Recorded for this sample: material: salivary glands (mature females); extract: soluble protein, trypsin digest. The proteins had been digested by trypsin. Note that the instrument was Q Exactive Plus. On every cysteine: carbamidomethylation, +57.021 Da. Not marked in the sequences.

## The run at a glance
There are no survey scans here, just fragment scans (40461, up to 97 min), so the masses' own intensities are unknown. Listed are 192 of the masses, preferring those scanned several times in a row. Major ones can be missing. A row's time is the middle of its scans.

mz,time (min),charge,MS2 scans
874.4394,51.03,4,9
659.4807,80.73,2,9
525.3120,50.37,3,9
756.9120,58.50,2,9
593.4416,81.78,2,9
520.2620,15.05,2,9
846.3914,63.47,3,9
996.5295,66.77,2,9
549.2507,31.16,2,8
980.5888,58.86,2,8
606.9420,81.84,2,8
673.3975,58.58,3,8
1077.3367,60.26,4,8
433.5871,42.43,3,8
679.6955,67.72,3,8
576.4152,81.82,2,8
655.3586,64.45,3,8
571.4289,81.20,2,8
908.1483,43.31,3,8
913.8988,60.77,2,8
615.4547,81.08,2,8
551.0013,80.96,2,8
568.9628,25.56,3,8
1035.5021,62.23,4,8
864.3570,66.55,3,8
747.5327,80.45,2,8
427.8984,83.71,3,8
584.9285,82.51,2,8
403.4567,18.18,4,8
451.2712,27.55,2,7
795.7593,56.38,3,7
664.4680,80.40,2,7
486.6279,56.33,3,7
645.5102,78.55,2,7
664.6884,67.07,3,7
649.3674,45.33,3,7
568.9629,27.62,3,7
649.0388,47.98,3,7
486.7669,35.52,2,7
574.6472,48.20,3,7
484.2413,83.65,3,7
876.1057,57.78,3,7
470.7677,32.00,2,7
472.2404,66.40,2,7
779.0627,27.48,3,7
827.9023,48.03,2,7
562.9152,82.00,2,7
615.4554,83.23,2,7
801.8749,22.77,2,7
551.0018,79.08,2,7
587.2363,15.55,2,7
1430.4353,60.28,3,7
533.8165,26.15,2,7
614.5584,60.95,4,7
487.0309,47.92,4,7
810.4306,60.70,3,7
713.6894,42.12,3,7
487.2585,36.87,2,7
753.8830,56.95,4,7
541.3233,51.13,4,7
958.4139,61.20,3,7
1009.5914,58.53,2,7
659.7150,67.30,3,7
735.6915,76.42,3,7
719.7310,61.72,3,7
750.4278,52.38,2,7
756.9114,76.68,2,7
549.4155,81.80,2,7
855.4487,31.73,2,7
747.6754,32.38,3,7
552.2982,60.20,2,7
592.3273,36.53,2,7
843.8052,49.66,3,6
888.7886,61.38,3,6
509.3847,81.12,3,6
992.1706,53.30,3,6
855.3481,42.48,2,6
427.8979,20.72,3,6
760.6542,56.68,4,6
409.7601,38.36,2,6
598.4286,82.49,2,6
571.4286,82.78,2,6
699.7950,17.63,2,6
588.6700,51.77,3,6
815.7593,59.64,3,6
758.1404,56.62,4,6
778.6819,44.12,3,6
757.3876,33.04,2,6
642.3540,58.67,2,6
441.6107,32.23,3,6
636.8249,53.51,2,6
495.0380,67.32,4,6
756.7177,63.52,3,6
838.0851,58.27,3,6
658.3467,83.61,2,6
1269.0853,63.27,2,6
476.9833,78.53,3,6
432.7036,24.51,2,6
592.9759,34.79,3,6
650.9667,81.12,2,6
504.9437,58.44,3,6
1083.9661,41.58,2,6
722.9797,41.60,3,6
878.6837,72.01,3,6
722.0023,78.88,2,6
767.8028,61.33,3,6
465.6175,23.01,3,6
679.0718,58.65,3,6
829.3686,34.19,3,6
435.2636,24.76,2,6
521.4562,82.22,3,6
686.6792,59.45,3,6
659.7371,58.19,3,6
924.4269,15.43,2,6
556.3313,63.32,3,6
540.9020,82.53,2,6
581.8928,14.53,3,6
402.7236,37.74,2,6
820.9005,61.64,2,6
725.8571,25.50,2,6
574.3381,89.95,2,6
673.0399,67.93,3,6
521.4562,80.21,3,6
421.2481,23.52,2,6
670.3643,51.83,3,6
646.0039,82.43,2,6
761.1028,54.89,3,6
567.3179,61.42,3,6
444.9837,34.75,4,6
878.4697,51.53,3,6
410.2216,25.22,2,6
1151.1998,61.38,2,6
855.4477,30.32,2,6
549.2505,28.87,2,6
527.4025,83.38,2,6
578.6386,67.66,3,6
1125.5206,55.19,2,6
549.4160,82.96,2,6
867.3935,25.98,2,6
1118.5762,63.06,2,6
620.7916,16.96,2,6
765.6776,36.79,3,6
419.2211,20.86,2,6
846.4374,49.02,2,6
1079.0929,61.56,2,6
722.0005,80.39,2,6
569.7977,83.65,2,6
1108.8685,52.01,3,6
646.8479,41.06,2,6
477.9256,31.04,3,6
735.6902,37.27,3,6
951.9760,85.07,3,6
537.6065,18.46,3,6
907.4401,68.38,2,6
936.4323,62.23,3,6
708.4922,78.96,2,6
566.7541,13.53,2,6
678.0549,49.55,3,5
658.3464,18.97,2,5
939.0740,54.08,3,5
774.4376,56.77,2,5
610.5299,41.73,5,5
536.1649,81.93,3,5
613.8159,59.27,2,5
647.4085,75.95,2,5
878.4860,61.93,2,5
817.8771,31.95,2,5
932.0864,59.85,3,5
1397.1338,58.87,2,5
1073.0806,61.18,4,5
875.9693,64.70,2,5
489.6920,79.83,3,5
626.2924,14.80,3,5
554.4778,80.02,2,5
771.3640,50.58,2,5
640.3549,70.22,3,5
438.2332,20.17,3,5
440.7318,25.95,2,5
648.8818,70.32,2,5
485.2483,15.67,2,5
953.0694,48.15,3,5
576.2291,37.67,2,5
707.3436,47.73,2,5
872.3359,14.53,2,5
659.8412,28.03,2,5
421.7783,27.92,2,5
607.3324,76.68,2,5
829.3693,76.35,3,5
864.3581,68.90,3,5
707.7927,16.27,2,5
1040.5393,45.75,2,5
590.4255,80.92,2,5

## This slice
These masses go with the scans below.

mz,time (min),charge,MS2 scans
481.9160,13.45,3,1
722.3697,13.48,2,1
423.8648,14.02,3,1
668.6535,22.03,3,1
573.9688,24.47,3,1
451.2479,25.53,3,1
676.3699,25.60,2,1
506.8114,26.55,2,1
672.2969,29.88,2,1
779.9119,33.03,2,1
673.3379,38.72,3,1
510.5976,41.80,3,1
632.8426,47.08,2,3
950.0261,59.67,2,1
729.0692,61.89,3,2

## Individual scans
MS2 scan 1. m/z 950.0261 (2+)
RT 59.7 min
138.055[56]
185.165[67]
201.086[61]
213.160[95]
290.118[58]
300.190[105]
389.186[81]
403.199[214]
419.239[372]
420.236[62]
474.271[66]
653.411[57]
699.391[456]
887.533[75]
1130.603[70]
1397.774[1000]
Suggested sequence: VLSMAPGLDQLEIIPFR, probability 90%
Annotation: a(2) (185.165), b(2) (213.160), int. SMA (290.118), b(3) (300.190), int. LSMA (403.199), y(3) (419.239), y(12)++ (699.391), y(7) (887.533), y(12) (1397.774)

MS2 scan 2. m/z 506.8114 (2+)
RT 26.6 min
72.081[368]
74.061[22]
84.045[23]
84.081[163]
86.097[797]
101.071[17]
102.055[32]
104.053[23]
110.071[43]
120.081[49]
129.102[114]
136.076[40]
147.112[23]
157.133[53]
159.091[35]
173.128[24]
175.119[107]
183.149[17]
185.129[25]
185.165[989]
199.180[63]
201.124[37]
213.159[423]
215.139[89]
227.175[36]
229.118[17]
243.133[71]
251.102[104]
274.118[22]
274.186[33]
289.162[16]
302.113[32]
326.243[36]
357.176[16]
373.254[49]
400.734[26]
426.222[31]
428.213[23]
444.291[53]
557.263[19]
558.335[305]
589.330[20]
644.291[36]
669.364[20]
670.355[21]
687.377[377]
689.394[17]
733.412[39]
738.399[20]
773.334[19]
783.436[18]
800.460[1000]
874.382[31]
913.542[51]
Suggested sequence: VILENAVVR, probability 99%
Annotation: imm. V (72.081), imm. E-H2O (84.045), imm. L/I (86.097), imm. E (102.055), y(1) (175.119), a(2) (185.165), int. IL-CO (199.180), b(2) (213.159), int. LE-CO (215.139), int. IL (227.175), int. LE (243.133), y(2) (274.186), b(3) (326.243), int. LEN (357.176), y(3) (373.254), y(7)++ (400.734), int. LENA (428.213), y(4) (444.291), y(5) (558.335), y(6)-H2O (669.364), y(6)-NH3 (670.355), y(6) (687.377), y(7)-NH3 (783.436), y(7) (800.460), y(8) (913.542)
Probably mixed in: KVDWLTESMHNR [z=3] - y(2) (289.162), y(3) (426.222), y(4) (557.263), y(5) (644.291), y(6) (773.334), y(7) (874.382)

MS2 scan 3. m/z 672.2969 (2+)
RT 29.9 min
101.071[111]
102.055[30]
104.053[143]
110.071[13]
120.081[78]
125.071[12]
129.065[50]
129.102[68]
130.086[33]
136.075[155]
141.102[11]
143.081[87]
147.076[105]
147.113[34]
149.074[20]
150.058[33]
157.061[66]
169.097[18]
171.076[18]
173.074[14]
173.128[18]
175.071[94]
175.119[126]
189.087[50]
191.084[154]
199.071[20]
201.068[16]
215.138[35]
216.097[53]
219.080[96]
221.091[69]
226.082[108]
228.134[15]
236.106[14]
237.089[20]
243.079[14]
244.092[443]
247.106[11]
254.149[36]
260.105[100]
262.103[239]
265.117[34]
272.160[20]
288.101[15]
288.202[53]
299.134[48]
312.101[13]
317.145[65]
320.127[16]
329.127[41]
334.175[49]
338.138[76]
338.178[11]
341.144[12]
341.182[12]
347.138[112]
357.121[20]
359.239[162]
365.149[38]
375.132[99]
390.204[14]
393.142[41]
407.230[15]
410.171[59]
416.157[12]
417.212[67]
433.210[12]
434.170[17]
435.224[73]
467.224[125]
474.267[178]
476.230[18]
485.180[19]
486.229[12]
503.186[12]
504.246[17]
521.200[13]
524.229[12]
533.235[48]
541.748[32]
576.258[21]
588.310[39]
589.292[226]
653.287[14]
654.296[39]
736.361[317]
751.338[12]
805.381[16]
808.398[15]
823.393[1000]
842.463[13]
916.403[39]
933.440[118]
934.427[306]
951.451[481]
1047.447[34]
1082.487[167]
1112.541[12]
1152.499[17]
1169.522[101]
Suggested sequence: SSSMQSFDDALR, probability 99%
Annotation: imm. Q (101.071), imm. M (104.053), imm. F (120.081), a(2) (147.076), b(2)-H2O (157.061), b(2) (175.071), y(1) (175.119), int. SM-CO (191.084), int. SM-H2O (201.068), int. QS (216.097), int. SM (219.080), b(3)-H2O (244.092), int. MQ (260.105), b(3) (262.103), y(2) (288.202), int. SMQ-H2O (329.127), int. SMQ (347.138), y(3) (359.239), a(4) (365.149), b(4)-H2O (375.132), b(4) (393.142), int. SSMQ (434.170), y(8)-H2O++ (467.224), y(4) (474.267), y(8)++ (476.230), b(5)-H2O (503.186), b(5) (521.200), y(9)-NH3++ (533.235), y(9)++ (541.748), y(10)-H2O++ (576.258), y(5) (589.292), y(6) (736.361), y(7)-H2O (805.381), y(7) (823.393), y(8)-H2O (933.440), y(8)-NH3 (934.427), y(8) (951.451), y(9) (1082.487), y(10)-NH3 (1152.499), y(10) (1169.522)

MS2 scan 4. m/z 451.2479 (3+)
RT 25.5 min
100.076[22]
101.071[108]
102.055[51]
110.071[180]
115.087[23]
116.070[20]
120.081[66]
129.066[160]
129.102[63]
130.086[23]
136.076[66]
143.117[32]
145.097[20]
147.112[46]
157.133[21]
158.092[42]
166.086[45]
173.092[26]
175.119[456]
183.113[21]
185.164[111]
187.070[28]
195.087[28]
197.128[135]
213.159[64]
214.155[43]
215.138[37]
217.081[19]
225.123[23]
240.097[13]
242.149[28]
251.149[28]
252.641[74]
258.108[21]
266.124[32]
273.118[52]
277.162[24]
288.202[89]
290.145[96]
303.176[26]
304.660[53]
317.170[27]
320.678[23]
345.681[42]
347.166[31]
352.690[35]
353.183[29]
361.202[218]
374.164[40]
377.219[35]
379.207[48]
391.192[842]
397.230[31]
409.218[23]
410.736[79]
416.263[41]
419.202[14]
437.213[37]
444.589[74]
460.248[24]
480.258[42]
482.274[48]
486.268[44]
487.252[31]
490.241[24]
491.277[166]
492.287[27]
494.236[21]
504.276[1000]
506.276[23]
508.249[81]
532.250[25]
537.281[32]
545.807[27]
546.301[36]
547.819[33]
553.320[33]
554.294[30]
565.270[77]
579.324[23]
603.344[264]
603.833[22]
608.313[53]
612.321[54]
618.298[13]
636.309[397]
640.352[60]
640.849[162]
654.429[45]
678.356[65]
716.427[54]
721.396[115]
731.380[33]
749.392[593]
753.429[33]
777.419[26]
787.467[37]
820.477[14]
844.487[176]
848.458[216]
Suggested sequence: AGELHGALVITDR, probability 99%
Annotation: a(2) (101.071), imm. E (102.055), imm. H (110.071), b(2) (129.066), y(1)-NH3 (158.092), y(1) (175.119), int. LV-CO (185.164), int. GE (187.070), int. HG (195.087), int. IT-H2O (197.128), int. LV (213.159), int. IT (215.138), int. TD (217.081), b(3)-H2O (240.097), int. GAL (242.149), int. LH (251.149), y(4)++ (252.641), b(3) (258.108), int. HGA (266.124), y(2)-NH3 (273.118), y(2) (290.145), b(4)-H2O (353.183), y(3)-NH3 (374.164), int. LHGA (379.207), y(3) (391.192), int. GELH (437.213), a(5) (480.258), y(9)-H2O++ (482.274), y(4)-H2O (486.268), y(4)-NH3 (487.252), b(5)-H2O (490.241), y(9)++ (491.277), y(4) (504.276), b(5) (508.249), a(6) (537.281), y(10)++ (547.819), b(6) (565.270), y(5) (603.344), a(7) (608.313), b(7)-H2O (618.298), b(7) (636.309), y(12)++ (640.849), y(6) (716.427), a(8) (721.396), b(8)-H2O (731.380), b(8) (749.392), y(7) (787.467), y(8) (844.487), b(9) (848.458)

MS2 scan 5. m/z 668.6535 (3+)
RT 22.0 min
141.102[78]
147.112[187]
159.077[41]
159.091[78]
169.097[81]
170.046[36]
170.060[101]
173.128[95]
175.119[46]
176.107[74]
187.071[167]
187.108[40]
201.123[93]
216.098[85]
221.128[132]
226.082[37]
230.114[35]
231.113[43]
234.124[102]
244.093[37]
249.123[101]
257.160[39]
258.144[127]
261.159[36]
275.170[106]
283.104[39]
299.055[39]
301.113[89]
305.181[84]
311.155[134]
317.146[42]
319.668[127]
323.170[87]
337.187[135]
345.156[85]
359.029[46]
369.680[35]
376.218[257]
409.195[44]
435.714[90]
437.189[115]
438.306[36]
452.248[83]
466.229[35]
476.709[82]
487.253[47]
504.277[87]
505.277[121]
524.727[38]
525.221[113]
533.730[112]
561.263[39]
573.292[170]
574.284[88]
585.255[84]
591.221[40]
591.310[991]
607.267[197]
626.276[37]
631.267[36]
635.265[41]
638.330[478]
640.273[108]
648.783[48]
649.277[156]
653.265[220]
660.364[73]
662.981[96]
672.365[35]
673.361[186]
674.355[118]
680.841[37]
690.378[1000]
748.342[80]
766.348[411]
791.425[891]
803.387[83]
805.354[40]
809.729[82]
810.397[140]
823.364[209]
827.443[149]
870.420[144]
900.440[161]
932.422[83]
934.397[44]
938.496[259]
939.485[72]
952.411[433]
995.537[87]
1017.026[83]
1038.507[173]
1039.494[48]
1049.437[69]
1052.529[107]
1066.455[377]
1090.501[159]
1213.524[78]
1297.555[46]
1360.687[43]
Suggested sequence: GGQGHSELGENFTVSQTQK, probability 99%
Annotation: y(1) (147.112), int. GE-CO (159.077), int. VS-H2O (169.097), int. TV-CO (173.128), int. GE (187.071), int. VS (187.108), int. TV (201.123), int. SQ (216.098), int. FT-CO (221.128), b(3)-NH3 (226.082), int. QT (230.114), int. FT-H2O (231.113), int. EN (244.093), int. FT (249.123), y(2)-H2O (257.160), y(2)-NH3 (258.144), y(2) (275.170), b(4)-NH3 (283.104), int. GEN (301.113), int. SQT (317.146), y(3) (376.218), a(5) (409.195), b(5) (437.189), b(10)++ (476.709), y(4)-NH3 (487.253), y(4) (504.277), b(11)-H2O++ (524.727), b(11)-NH3++ (525.221), b(11)++ (533.730), y(5)-NH3 (574.284), y(5) (591.310), b(12)++ (607.267), b(13)-H2O++ (648.783), b(13)-NH3++ (649.277), b(7) (653.265), parent-NH3+++ (662.981), y(6)-H2O (672.365), y(6) (690.378), b(8)-H2O (748.342), b(8) (766.348), y(7) (791.425), b(9)-H2O (805.354), b(9) (823.364), b(10)-H2O (934.397), y(8) (938.496), b(10) (952.411), b(11)-NH3 (1049.437), y(9) (1052.529), b(11) (1066.455), b(12) (1213.524), b(13)-NH3 (1297.555)

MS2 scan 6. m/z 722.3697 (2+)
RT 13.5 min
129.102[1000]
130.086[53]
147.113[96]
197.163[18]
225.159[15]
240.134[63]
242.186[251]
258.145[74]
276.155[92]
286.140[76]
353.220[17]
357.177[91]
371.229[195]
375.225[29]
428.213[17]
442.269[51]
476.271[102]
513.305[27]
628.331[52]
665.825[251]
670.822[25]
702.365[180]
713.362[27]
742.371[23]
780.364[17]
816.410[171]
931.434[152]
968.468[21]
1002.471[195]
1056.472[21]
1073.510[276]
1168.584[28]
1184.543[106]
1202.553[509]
Suggested sequence: LKEAADNPETVEK, probability 99%
Annotation: y(1)-H2O (129.102), y(1)-NH3 (130.086), y(1) (147.113), b(2)-NH3 (225.159), b(2) (242.186), y(2)-H2O (258.145), y(2) (276.155), b(3)-H2O (353.220), b(3) (371.229), y(3) (375.225), b(4) (442.269), y(4) (476.271), b(5) (513.305), b(6) (628.331), y(12)++ (665.825), y(6) (702.365), parent-H2O++ (713.362), b(7) (742.371), y(7) (816.410), y(8) (931.434), b(9) (968.468), y(9) (1002.471), y(10) (1073.510), b(11) (1168.584), y(11)-H2O (1184.543), y(11) (1202.553)

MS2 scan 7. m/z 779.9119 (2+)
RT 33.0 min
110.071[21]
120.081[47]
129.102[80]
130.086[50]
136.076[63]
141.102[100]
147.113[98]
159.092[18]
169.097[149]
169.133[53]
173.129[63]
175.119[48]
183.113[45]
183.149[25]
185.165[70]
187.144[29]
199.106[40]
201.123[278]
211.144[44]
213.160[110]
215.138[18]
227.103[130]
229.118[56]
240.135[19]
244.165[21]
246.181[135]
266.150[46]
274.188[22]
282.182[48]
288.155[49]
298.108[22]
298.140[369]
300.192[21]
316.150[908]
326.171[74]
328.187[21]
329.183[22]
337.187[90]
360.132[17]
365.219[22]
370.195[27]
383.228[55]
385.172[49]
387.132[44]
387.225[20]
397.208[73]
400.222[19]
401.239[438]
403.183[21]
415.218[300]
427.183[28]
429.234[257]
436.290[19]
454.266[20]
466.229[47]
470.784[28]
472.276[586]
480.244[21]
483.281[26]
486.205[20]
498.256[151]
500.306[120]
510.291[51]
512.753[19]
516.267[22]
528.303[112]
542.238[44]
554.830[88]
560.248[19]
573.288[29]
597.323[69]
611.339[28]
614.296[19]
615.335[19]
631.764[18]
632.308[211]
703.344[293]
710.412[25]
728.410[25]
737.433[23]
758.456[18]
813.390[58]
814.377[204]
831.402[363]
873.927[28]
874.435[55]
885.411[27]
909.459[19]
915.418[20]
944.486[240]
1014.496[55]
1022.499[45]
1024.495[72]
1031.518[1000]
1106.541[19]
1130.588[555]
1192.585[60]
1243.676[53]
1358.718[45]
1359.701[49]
Suggested sequence: LSDIVSIQACPEVK, probability 99%
Annotation: y(1)-H2O (129.102), y(1)-NH3 (130.086), y(1) (147.113), a(2) (173.129), b(2)-H2O (183.113), int. IV-CO (185.165), int. PE-CO (199.106), b(2) (201.123), int. IV (213.160), int. PE (227.103), int. DI (229.118), y(2) (246.181), int. IVS-H2O (282.182), a(3) (288.155), b(3)-H2O (298.140), int. IVS (300.192), b(3) (316.150), int. PEV (326.171), int. DIV (328.187), int. SIQ (329.183), int. QAC (360.132), int. CPE (387.132), int. SIQA (400.222), a(4) (401.239), int. SDIV (415.218), b(4) (429.234), y(4)-H2O (454.266), y(4) (472.276), int. CPEV (486.205), a(5) (500.306), b(5)-H2O (510.291), y(9)++ (516.267), b(5) (528.303), b(6)-H2O (597.323), y(5)-H2O (614.296), b(6) (615.335), y(5) (632.308), y(6) (703.344), b(7)-H2O (710.412), y(7)-H2O (813.390), y(7)-NH3 (814.377), y(7) (831.402), y(8) (944.486), y(9)-NH3 (1014.496), y(9) (1031.518), y(10) (1130.588), y(11) (1243.676)

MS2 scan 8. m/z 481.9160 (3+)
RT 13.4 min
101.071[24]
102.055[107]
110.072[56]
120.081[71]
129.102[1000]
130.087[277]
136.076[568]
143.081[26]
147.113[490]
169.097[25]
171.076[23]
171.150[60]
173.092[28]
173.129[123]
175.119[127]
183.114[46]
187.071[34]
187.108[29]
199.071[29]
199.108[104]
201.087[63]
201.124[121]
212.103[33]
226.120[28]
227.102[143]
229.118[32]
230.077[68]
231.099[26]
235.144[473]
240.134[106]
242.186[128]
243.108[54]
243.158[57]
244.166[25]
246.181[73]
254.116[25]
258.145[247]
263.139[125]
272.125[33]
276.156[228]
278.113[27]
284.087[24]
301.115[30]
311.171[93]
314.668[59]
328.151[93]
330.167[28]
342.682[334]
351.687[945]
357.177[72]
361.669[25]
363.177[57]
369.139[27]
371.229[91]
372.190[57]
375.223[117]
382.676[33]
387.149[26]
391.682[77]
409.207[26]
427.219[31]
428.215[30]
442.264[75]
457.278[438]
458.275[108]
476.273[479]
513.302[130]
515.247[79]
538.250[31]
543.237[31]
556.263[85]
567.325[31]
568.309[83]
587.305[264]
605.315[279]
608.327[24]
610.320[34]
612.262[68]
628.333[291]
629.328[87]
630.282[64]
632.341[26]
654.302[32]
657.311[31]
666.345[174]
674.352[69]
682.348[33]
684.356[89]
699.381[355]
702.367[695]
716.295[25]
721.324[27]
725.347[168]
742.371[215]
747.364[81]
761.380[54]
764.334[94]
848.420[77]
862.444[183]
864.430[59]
The same neutral mass as scan 6, at another charge and at about the same time. The peaks in common include scan 6's b(5), b(6), b(7), y(1), y(2), y(3), y(4) and y(6).
Suggested sequence: LKEAADNPETVEK, probability 99%
Annotation: imm. E (102.055), y(1)-H2O (129.102), y(1)-NH3 (130.087), int. AA (143.081), y(1) (147.113), int. EA-CO (173.092), int. TV-CO (173.129), int. TV-H2O (183.114), int. AD (187.071), int. PE-CO (199.108), int. EA (201.087), int. TV (201.124), int. NP (212.103), int. PE (227.102), int. VE (229.118), int. DN (230.077), int. ET (231.099), b(2) (242.186), y(2)-H2O (258.145), int. EAA (272.125), y(2) (276.156), int. ADN (301.115), b(6)++ (314.668), int. PET (328.151), int. ETV (330.167), y(6)-H2O++ (342.682), y(6)++ (351.687), b(7)-NH3++ (363.177), b(3) (371.229), y(3) (375.223), int. EAAD (387.149), int. PETV (427.219), b(4) (442.264), y(4) (476.273), b(5) (513.302), int. PETVE (556.263), y(5)-H2O (587.305), y(5) (605.315), b(6)-H2O (610.320), b(6) (628.333), y(12)-NH3++ (657.311), y(6)-H2O (684.356), y(6) (702.367), b(7)-NH3 (725.347), b(7) (742.371)

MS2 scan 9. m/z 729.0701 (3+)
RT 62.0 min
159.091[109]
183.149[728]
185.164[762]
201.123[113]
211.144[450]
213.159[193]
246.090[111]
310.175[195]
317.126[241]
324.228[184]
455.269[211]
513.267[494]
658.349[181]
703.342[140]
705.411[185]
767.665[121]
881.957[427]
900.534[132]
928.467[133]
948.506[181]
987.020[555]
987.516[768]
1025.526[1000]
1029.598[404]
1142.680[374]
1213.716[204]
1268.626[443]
Suggested sequence: VLPLLMIHGWPGSVVEFYK, probability 90%
Annotation: imm. W (159.091), int. LP-CO (183.149), a(2) (185.164), int. LP (211.144), b(2) (213.159), y(2) (310.175), int. LPL (324.228), int. PLLM (455.269), y(9)++ (513.267), y(17)+++ (658.349), y(12)++ (703.342), int. PLLMIH (705.411), y(15)++ (881.957), y(8) (928.467), y(17)++ (987.020), y(17)++ iso1 (987.516), y(9) (1025.526), y(11) (1268.626)

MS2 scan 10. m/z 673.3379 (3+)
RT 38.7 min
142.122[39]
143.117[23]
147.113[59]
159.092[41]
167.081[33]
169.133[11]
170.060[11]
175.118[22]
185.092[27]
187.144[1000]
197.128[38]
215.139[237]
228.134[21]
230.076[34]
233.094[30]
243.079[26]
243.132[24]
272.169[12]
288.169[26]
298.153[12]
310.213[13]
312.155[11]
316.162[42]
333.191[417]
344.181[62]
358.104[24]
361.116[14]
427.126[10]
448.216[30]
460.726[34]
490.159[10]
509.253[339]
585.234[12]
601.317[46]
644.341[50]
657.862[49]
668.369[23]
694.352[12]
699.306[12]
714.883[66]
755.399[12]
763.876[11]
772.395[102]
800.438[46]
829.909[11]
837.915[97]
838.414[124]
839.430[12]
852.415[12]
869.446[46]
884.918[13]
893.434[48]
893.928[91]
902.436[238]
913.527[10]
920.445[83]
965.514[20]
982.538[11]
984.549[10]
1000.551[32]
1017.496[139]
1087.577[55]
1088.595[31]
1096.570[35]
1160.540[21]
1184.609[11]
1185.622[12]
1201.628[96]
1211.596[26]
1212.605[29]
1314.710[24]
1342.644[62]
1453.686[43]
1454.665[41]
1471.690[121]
Suggested sequence: TIEMDNLNSSIRPVDWK, probability 99%
Annotation: y(1) (147.113), imm. W (159.092), a(2) (187.144), b(2)-H2O (197.128), b(2) (215.139), int. NL (228.134), int. DN (230.076), int. IE (243.132), int. PVD (312.155), y(2)-NH3 (316.162), y(2) (333.191), b(3) (344.181), int. MDN (361.116), y(3) (448.216), int. EMDN (490.159), y(10)++ (601.317), y(5) (644.341), y(11)++ (657.862), y(12)++ (714.883), y(13)-NH3++ (763.876), y(13)++ (772.395), y(6) (800.438), y(14)++ (837.915), y(14)++ iso1 (838.414), y(15)-H2O++ (893.434), y(15)-NH3++ (893.928), y(15)++ (902.436), y(7) (913.527), y(8)-H2O (982.538), y(8) (1000.551), y(9) (1087.577), y(10)-NH3 (1184.609), y(10)-NH3 iso1 (1185.622), y(10) (1201.628), y(11) (1314.710)

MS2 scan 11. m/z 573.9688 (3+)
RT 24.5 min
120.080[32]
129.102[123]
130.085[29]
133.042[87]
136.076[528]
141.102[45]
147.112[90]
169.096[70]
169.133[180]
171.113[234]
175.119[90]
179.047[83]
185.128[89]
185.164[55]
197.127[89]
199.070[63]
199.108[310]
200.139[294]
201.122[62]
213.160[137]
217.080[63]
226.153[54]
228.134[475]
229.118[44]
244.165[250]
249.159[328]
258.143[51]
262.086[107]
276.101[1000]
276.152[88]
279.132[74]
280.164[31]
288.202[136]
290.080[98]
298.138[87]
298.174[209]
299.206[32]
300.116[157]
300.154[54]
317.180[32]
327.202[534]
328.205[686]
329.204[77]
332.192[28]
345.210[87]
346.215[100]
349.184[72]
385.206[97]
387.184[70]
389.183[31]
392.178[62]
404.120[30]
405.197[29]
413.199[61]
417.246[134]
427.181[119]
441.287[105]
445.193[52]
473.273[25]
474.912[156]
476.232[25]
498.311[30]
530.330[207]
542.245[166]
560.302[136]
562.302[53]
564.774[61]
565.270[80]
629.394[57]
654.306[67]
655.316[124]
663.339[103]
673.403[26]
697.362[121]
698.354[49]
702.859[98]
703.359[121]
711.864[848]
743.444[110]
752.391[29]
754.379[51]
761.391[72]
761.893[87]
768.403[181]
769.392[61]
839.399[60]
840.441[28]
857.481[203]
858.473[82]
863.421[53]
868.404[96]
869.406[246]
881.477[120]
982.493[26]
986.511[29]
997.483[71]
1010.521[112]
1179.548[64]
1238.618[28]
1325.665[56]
Suggested sequence: TPVPSDIEIAHSQTPK, probability 99%
Annotation: y(1)-H2O (129.102), y(1)-NH3 (130.085), y(1) (147.112), a(2) (171.113), b(2) (199.108), y(2)-H2O (226.153), y(4)-H2O++ (228.134), y(2) (244.165), b(3)-H2O (280.164), b(3) (298.174), int. PSD (300.116), y(3)-H2O (327.202), y(3) (345.210), y(6)++ (349.184), int. PSDI (413.199), int. SDIE (445.193), y(4) (473.273), y(13)+++ (474.912), int. PSDIE (542.245), y(5) (560.302), y(10)++ (562.302), y(12)++ (663.339), y(6) (697.362), y(13)-H2O++ (702.859), y(13)-NH3++ (703.359), y(13)++ (711.864), y(14)-H2O++ (752.391), y(14)++ (761.391), y(14)++ iso1 (761.893), y(7) (768.403), b(8) (839.399), y(8) (881.477), y(9) (1010.521), y(11) (1238.618), y(12) (1325.665)

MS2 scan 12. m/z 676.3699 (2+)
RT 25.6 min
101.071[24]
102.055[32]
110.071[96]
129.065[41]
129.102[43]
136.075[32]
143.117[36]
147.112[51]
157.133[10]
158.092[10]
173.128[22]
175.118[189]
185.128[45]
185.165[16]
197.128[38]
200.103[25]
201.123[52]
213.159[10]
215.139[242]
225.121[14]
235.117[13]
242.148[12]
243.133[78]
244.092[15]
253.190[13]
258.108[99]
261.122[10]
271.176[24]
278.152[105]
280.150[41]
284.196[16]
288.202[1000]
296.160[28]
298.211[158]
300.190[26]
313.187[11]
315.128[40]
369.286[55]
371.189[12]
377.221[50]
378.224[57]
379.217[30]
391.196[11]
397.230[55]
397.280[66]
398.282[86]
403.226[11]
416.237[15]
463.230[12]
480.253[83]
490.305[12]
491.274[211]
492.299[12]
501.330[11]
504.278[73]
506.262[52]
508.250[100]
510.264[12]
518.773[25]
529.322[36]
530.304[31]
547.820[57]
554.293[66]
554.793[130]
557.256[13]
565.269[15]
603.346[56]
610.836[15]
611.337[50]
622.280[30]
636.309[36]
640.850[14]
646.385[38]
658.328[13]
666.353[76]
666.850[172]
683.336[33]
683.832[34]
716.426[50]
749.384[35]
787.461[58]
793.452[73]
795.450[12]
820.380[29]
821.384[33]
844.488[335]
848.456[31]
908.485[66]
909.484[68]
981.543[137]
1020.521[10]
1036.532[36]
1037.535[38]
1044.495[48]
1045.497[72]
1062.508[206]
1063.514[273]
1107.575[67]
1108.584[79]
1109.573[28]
The same neutral mass as scan 4, at another charge and at about the same time. Shared peaks include that scan's y(4), y(5), y(6), y(7), y(8), y(9)++, y(10)++ and y(12)++.
Suggested sequence: AGELHGALVITDR, probability 99%
Annotation: a(2) (101.071), imm. E (102.055), imm. H (110.071), b(2) (129.065), y(1)-NH3 (158.092), y(1) (175.118), int. GAL (242.148), b(3) (258.108), int. ALV (284.196), b(4) (371.189), y(3) (391.196), int. ALVI (397.280), a(5) (480.253), y(9)++ (491.274), y(4) (504.278), b(5) (508.250), y(10)++ (547.820), b(6) (565.269), y(5) (603.346), b(7) (636.309), y(12)++ (640.850), y(6) (716.426), b(8) (749.384), y(7) (787.461), y(8) (844.488), b(9) (848.456), y(9) (981.543)

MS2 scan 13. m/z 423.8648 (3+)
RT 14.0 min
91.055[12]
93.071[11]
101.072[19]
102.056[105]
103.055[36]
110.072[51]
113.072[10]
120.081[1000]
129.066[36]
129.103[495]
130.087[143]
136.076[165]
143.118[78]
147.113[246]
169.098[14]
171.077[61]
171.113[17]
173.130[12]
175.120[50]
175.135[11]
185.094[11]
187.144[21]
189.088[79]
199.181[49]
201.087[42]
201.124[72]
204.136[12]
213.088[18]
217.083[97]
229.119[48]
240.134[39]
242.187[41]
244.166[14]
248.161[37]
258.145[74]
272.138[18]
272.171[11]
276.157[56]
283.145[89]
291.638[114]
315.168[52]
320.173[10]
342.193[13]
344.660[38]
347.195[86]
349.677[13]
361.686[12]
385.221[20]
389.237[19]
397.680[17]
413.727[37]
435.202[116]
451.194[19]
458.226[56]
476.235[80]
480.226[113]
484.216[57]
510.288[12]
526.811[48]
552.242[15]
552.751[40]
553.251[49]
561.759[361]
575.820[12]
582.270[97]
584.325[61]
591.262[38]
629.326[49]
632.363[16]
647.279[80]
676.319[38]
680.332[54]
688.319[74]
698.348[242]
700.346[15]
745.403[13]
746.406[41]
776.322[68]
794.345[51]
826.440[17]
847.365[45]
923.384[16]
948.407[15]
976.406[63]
Suggested sequence: FYRDPDEAEK, probability 99%
Annotation: imm. E (102.056), imm. F (120.081), y(1)-H2O (129.103), y(1)-NH3 (130.087), imm. Y (136.076), y(1) (147.113), int. DP-CO (185.094), int. EA (201.087), int. DP (213.088), y(2)-H2O (258.145), int. RD (272.138), y(2) (276.157), a(2) (283.145), b(4)++ (291.638), int. YR (320.173), y(6)++ (344.660), y(3) (347.195), b(6)++ (397.680), int. YRD (435.202), y(4)-H2O (458.226), y(4) (476.235), y(8)++ (480.226), int. RDPD (484.216), y(9)-H2O++ (552.751), y(9)-NH3++ (553.251), y(9)++ (561.759), b(4) (582.270), y(5) (591.262), y(6) (688.319), b(6) (794.345), b(7) (923.384), b(8)-H2O (976.406)

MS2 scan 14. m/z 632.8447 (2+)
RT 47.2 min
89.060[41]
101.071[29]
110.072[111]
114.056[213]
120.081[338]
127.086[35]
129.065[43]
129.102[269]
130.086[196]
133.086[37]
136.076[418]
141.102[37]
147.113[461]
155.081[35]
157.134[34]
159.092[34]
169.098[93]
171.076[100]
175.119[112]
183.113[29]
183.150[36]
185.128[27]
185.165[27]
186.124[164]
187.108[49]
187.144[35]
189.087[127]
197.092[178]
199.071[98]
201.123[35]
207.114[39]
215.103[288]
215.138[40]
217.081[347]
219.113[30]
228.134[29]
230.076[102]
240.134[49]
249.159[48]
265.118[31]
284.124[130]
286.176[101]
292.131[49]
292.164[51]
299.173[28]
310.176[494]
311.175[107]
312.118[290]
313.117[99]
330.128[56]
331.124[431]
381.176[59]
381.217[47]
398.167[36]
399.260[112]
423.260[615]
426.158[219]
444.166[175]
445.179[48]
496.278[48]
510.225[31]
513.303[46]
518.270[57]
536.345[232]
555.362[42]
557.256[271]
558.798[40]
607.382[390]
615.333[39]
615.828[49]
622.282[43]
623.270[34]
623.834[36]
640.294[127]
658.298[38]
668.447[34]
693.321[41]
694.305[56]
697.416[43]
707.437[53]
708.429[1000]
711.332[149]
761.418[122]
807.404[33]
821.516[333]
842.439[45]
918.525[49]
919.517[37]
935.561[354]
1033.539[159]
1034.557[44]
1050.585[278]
Suggested sequence: [Acetyl]-ATDNITALLYK, probability 50%; else [Acetyl]-ATDNLTALLYK, probability 50%
The I/L forms fit the peaks equally well.
Annotation (first sequence): b(1) (114.056), y(1)-H2O (129.102), y(1)-NH3 (130.086), imm. Y (136.076), y(1) (147.113), int. AL-CO (157.134), int. AL (185.128), a(2) (187.108), int. IT-CO (187.144), int. TD-CO (189.087), b(2)-H2O (197.092), int. TD-H2O (199.071), b(2) (215.103), int. IT (215.138), int. TD (217.081), int. NI (228.134), int. DN (230.076), int. ITA (286.176), y(2)-H2O (292.164), y(2) (310.176), b(3)-H2O (312.118), int. TDN-H2O (313.117), b(3) (330.128), int. TDN (331.124), int. ITAL (399.260), y(3) (423.260), b(4)-H2O (426.158), y(4) (536.345), b(5) (557.256), y(5) (607.382), parent-H2O++ (623.834), b(6)-H2O (640.294), b(6) (658.298), y(6) (708.429), b(7)-H2O (711.332), y(7) (821.516), y(8)-NH3 (918.525), y(8) (935.561), y(9) (1050.585)

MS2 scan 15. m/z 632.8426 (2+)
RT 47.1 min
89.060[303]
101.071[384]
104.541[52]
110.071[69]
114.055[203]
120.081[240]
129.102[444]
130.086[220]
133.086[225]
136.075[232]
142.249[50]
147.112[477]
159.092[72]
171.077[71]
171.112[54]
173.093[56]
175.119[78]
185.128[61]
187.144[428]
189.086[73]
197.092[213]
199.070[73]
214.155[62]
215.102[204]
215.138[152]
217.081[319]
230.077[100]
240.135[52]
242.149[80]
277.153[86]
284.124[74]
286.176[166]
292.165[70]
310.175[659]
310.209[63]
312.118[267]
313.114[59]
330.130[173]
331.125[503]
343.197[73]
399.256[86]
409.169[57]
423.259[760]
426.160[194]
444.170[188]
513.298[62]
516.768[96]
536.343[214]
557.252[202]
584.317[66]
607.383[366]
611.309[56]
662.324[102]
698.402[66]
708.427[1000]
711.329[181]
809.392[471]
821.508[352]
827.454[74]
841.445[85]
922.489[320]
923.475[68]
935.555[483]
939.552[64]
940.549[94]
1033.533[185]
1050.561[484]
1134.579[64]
Suggested sequence: [Acetyl]-ATDNITALLYK, probability 50%; else [Acetyl]-ATDNLTALLYK, probability 50%
The I/L forms fit the peaks equally well.
Annotation (first sequence): b(1) (114.055), y(1)-H2O (129.102), y(1)-NH3 (130.086), imm. Y (136.075), y(1) (147.112), int. TA (173.093), int. AL (185.128), int. IT-CO (187.144), int. TD-CO (189.086), b(2)-H2O (197.092), int. TD-H2O (199.070), b(2) (215.102), int. IT (215.138), int. TD (217.081), int. DN (230.077), int. LY (277.153), int. ITA (286.176), y(2)-H2O (292.165), y(2) (310.175), b(3)-H2O (312.118), int. TDN-H2O (313.114), b(3) (330.130), int. TDN (331.125), int. ITAL (399.256), y(3) (423.259), b(4)-H2O (426.160), b(4) (444.170), y(4) (536.343), b(5) (557.252), y(5) (607.383), y(6) (708.427), b(7)-H2O (711.329), y(7) (821.508), y(8) (935.555)

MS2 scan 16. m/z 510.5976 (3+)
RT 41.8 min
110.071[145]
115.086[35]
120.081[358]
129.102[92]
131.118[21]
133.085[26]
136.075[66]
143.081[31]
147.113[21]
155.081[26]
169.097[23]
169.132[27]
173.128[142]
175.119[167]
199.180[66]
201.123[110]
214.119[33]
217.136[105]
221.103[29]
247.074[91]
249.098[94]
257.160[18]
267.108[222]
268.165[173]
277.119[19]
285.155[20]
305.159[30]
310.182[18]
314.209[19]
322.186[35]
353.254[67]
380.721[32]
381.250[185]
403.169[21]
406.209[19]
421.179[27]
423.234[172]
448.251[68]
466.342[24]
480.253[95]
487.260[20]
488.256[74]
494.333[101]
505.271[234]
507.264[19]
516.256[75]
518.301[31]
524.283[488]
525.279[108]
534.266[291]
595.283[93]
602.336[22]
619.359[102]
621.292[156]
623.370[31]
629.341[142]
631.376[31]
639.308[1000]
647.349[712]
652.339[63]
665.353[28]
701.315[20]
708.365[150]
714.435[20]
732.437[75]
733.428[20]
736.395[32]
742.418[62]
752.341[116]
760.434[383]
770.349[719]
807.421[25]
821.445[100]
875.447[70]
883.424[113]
Suggested sequence: EHPGLLLMDTTFR, probability 99%
Annotation: imm. H (110.071), imm. F (120.081), int. PG (155.081), y(1) (175.119), int. MD (247.074), b(2)-H2O (249.098), b(2) (267.108), int. PGL (268.165), y(2)-NH3 (305.159), y(2) (322.186), b(7)++ (380.721), int. PGLL (381.250), b(4)-H2O (403.169), y(3)-NH3 (406.209), b(4) (421.179), y(3) (423.234), int. PGLLL (494.333), b(5)-H2O (516.256), y(4) (524.283), b(5) (534.266), a(6) (619.359), y(5)-H2O (621.292), b(6)-H2O (629.341), y(5) (639.308), b(6) (647.349), a(7) (732.437), b(7)-H2O (742.418), y(6)-H2O (752.341), b(7) (760.434), y(6) (770.349)

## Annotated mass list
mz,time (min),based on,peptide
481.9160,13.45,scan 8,LKEAADNPETVEK
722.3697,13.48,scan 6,LKEAADNPETVEK
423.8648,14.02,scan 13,FYRDPDEAEK
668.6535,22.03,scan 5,GGQGHSELGENFTVSQTQK
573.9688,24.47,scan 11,TPVPSDIEIAHSQTPK
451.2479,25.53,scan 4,AGELHGALVITDR
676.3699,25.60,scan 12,AGELHGALVITDR
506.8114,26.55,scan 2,VILENAVVR
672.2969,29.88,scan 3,SSSMQSFDDALR
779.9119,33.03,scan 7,LSDIVSIQACPEVK
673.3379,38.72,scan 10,TIEMDNLNSSIRPVDWK
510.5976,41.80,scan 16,EHPGLLLMDTTFR
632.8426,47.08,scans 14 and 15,[Acetyl]-ATDNITALLYK (I or L uncertain)
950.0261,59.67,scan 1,VLSMAPGLDQLEIIPFR
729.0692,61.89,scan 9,VLPLLMIHGWPGSVVEFYK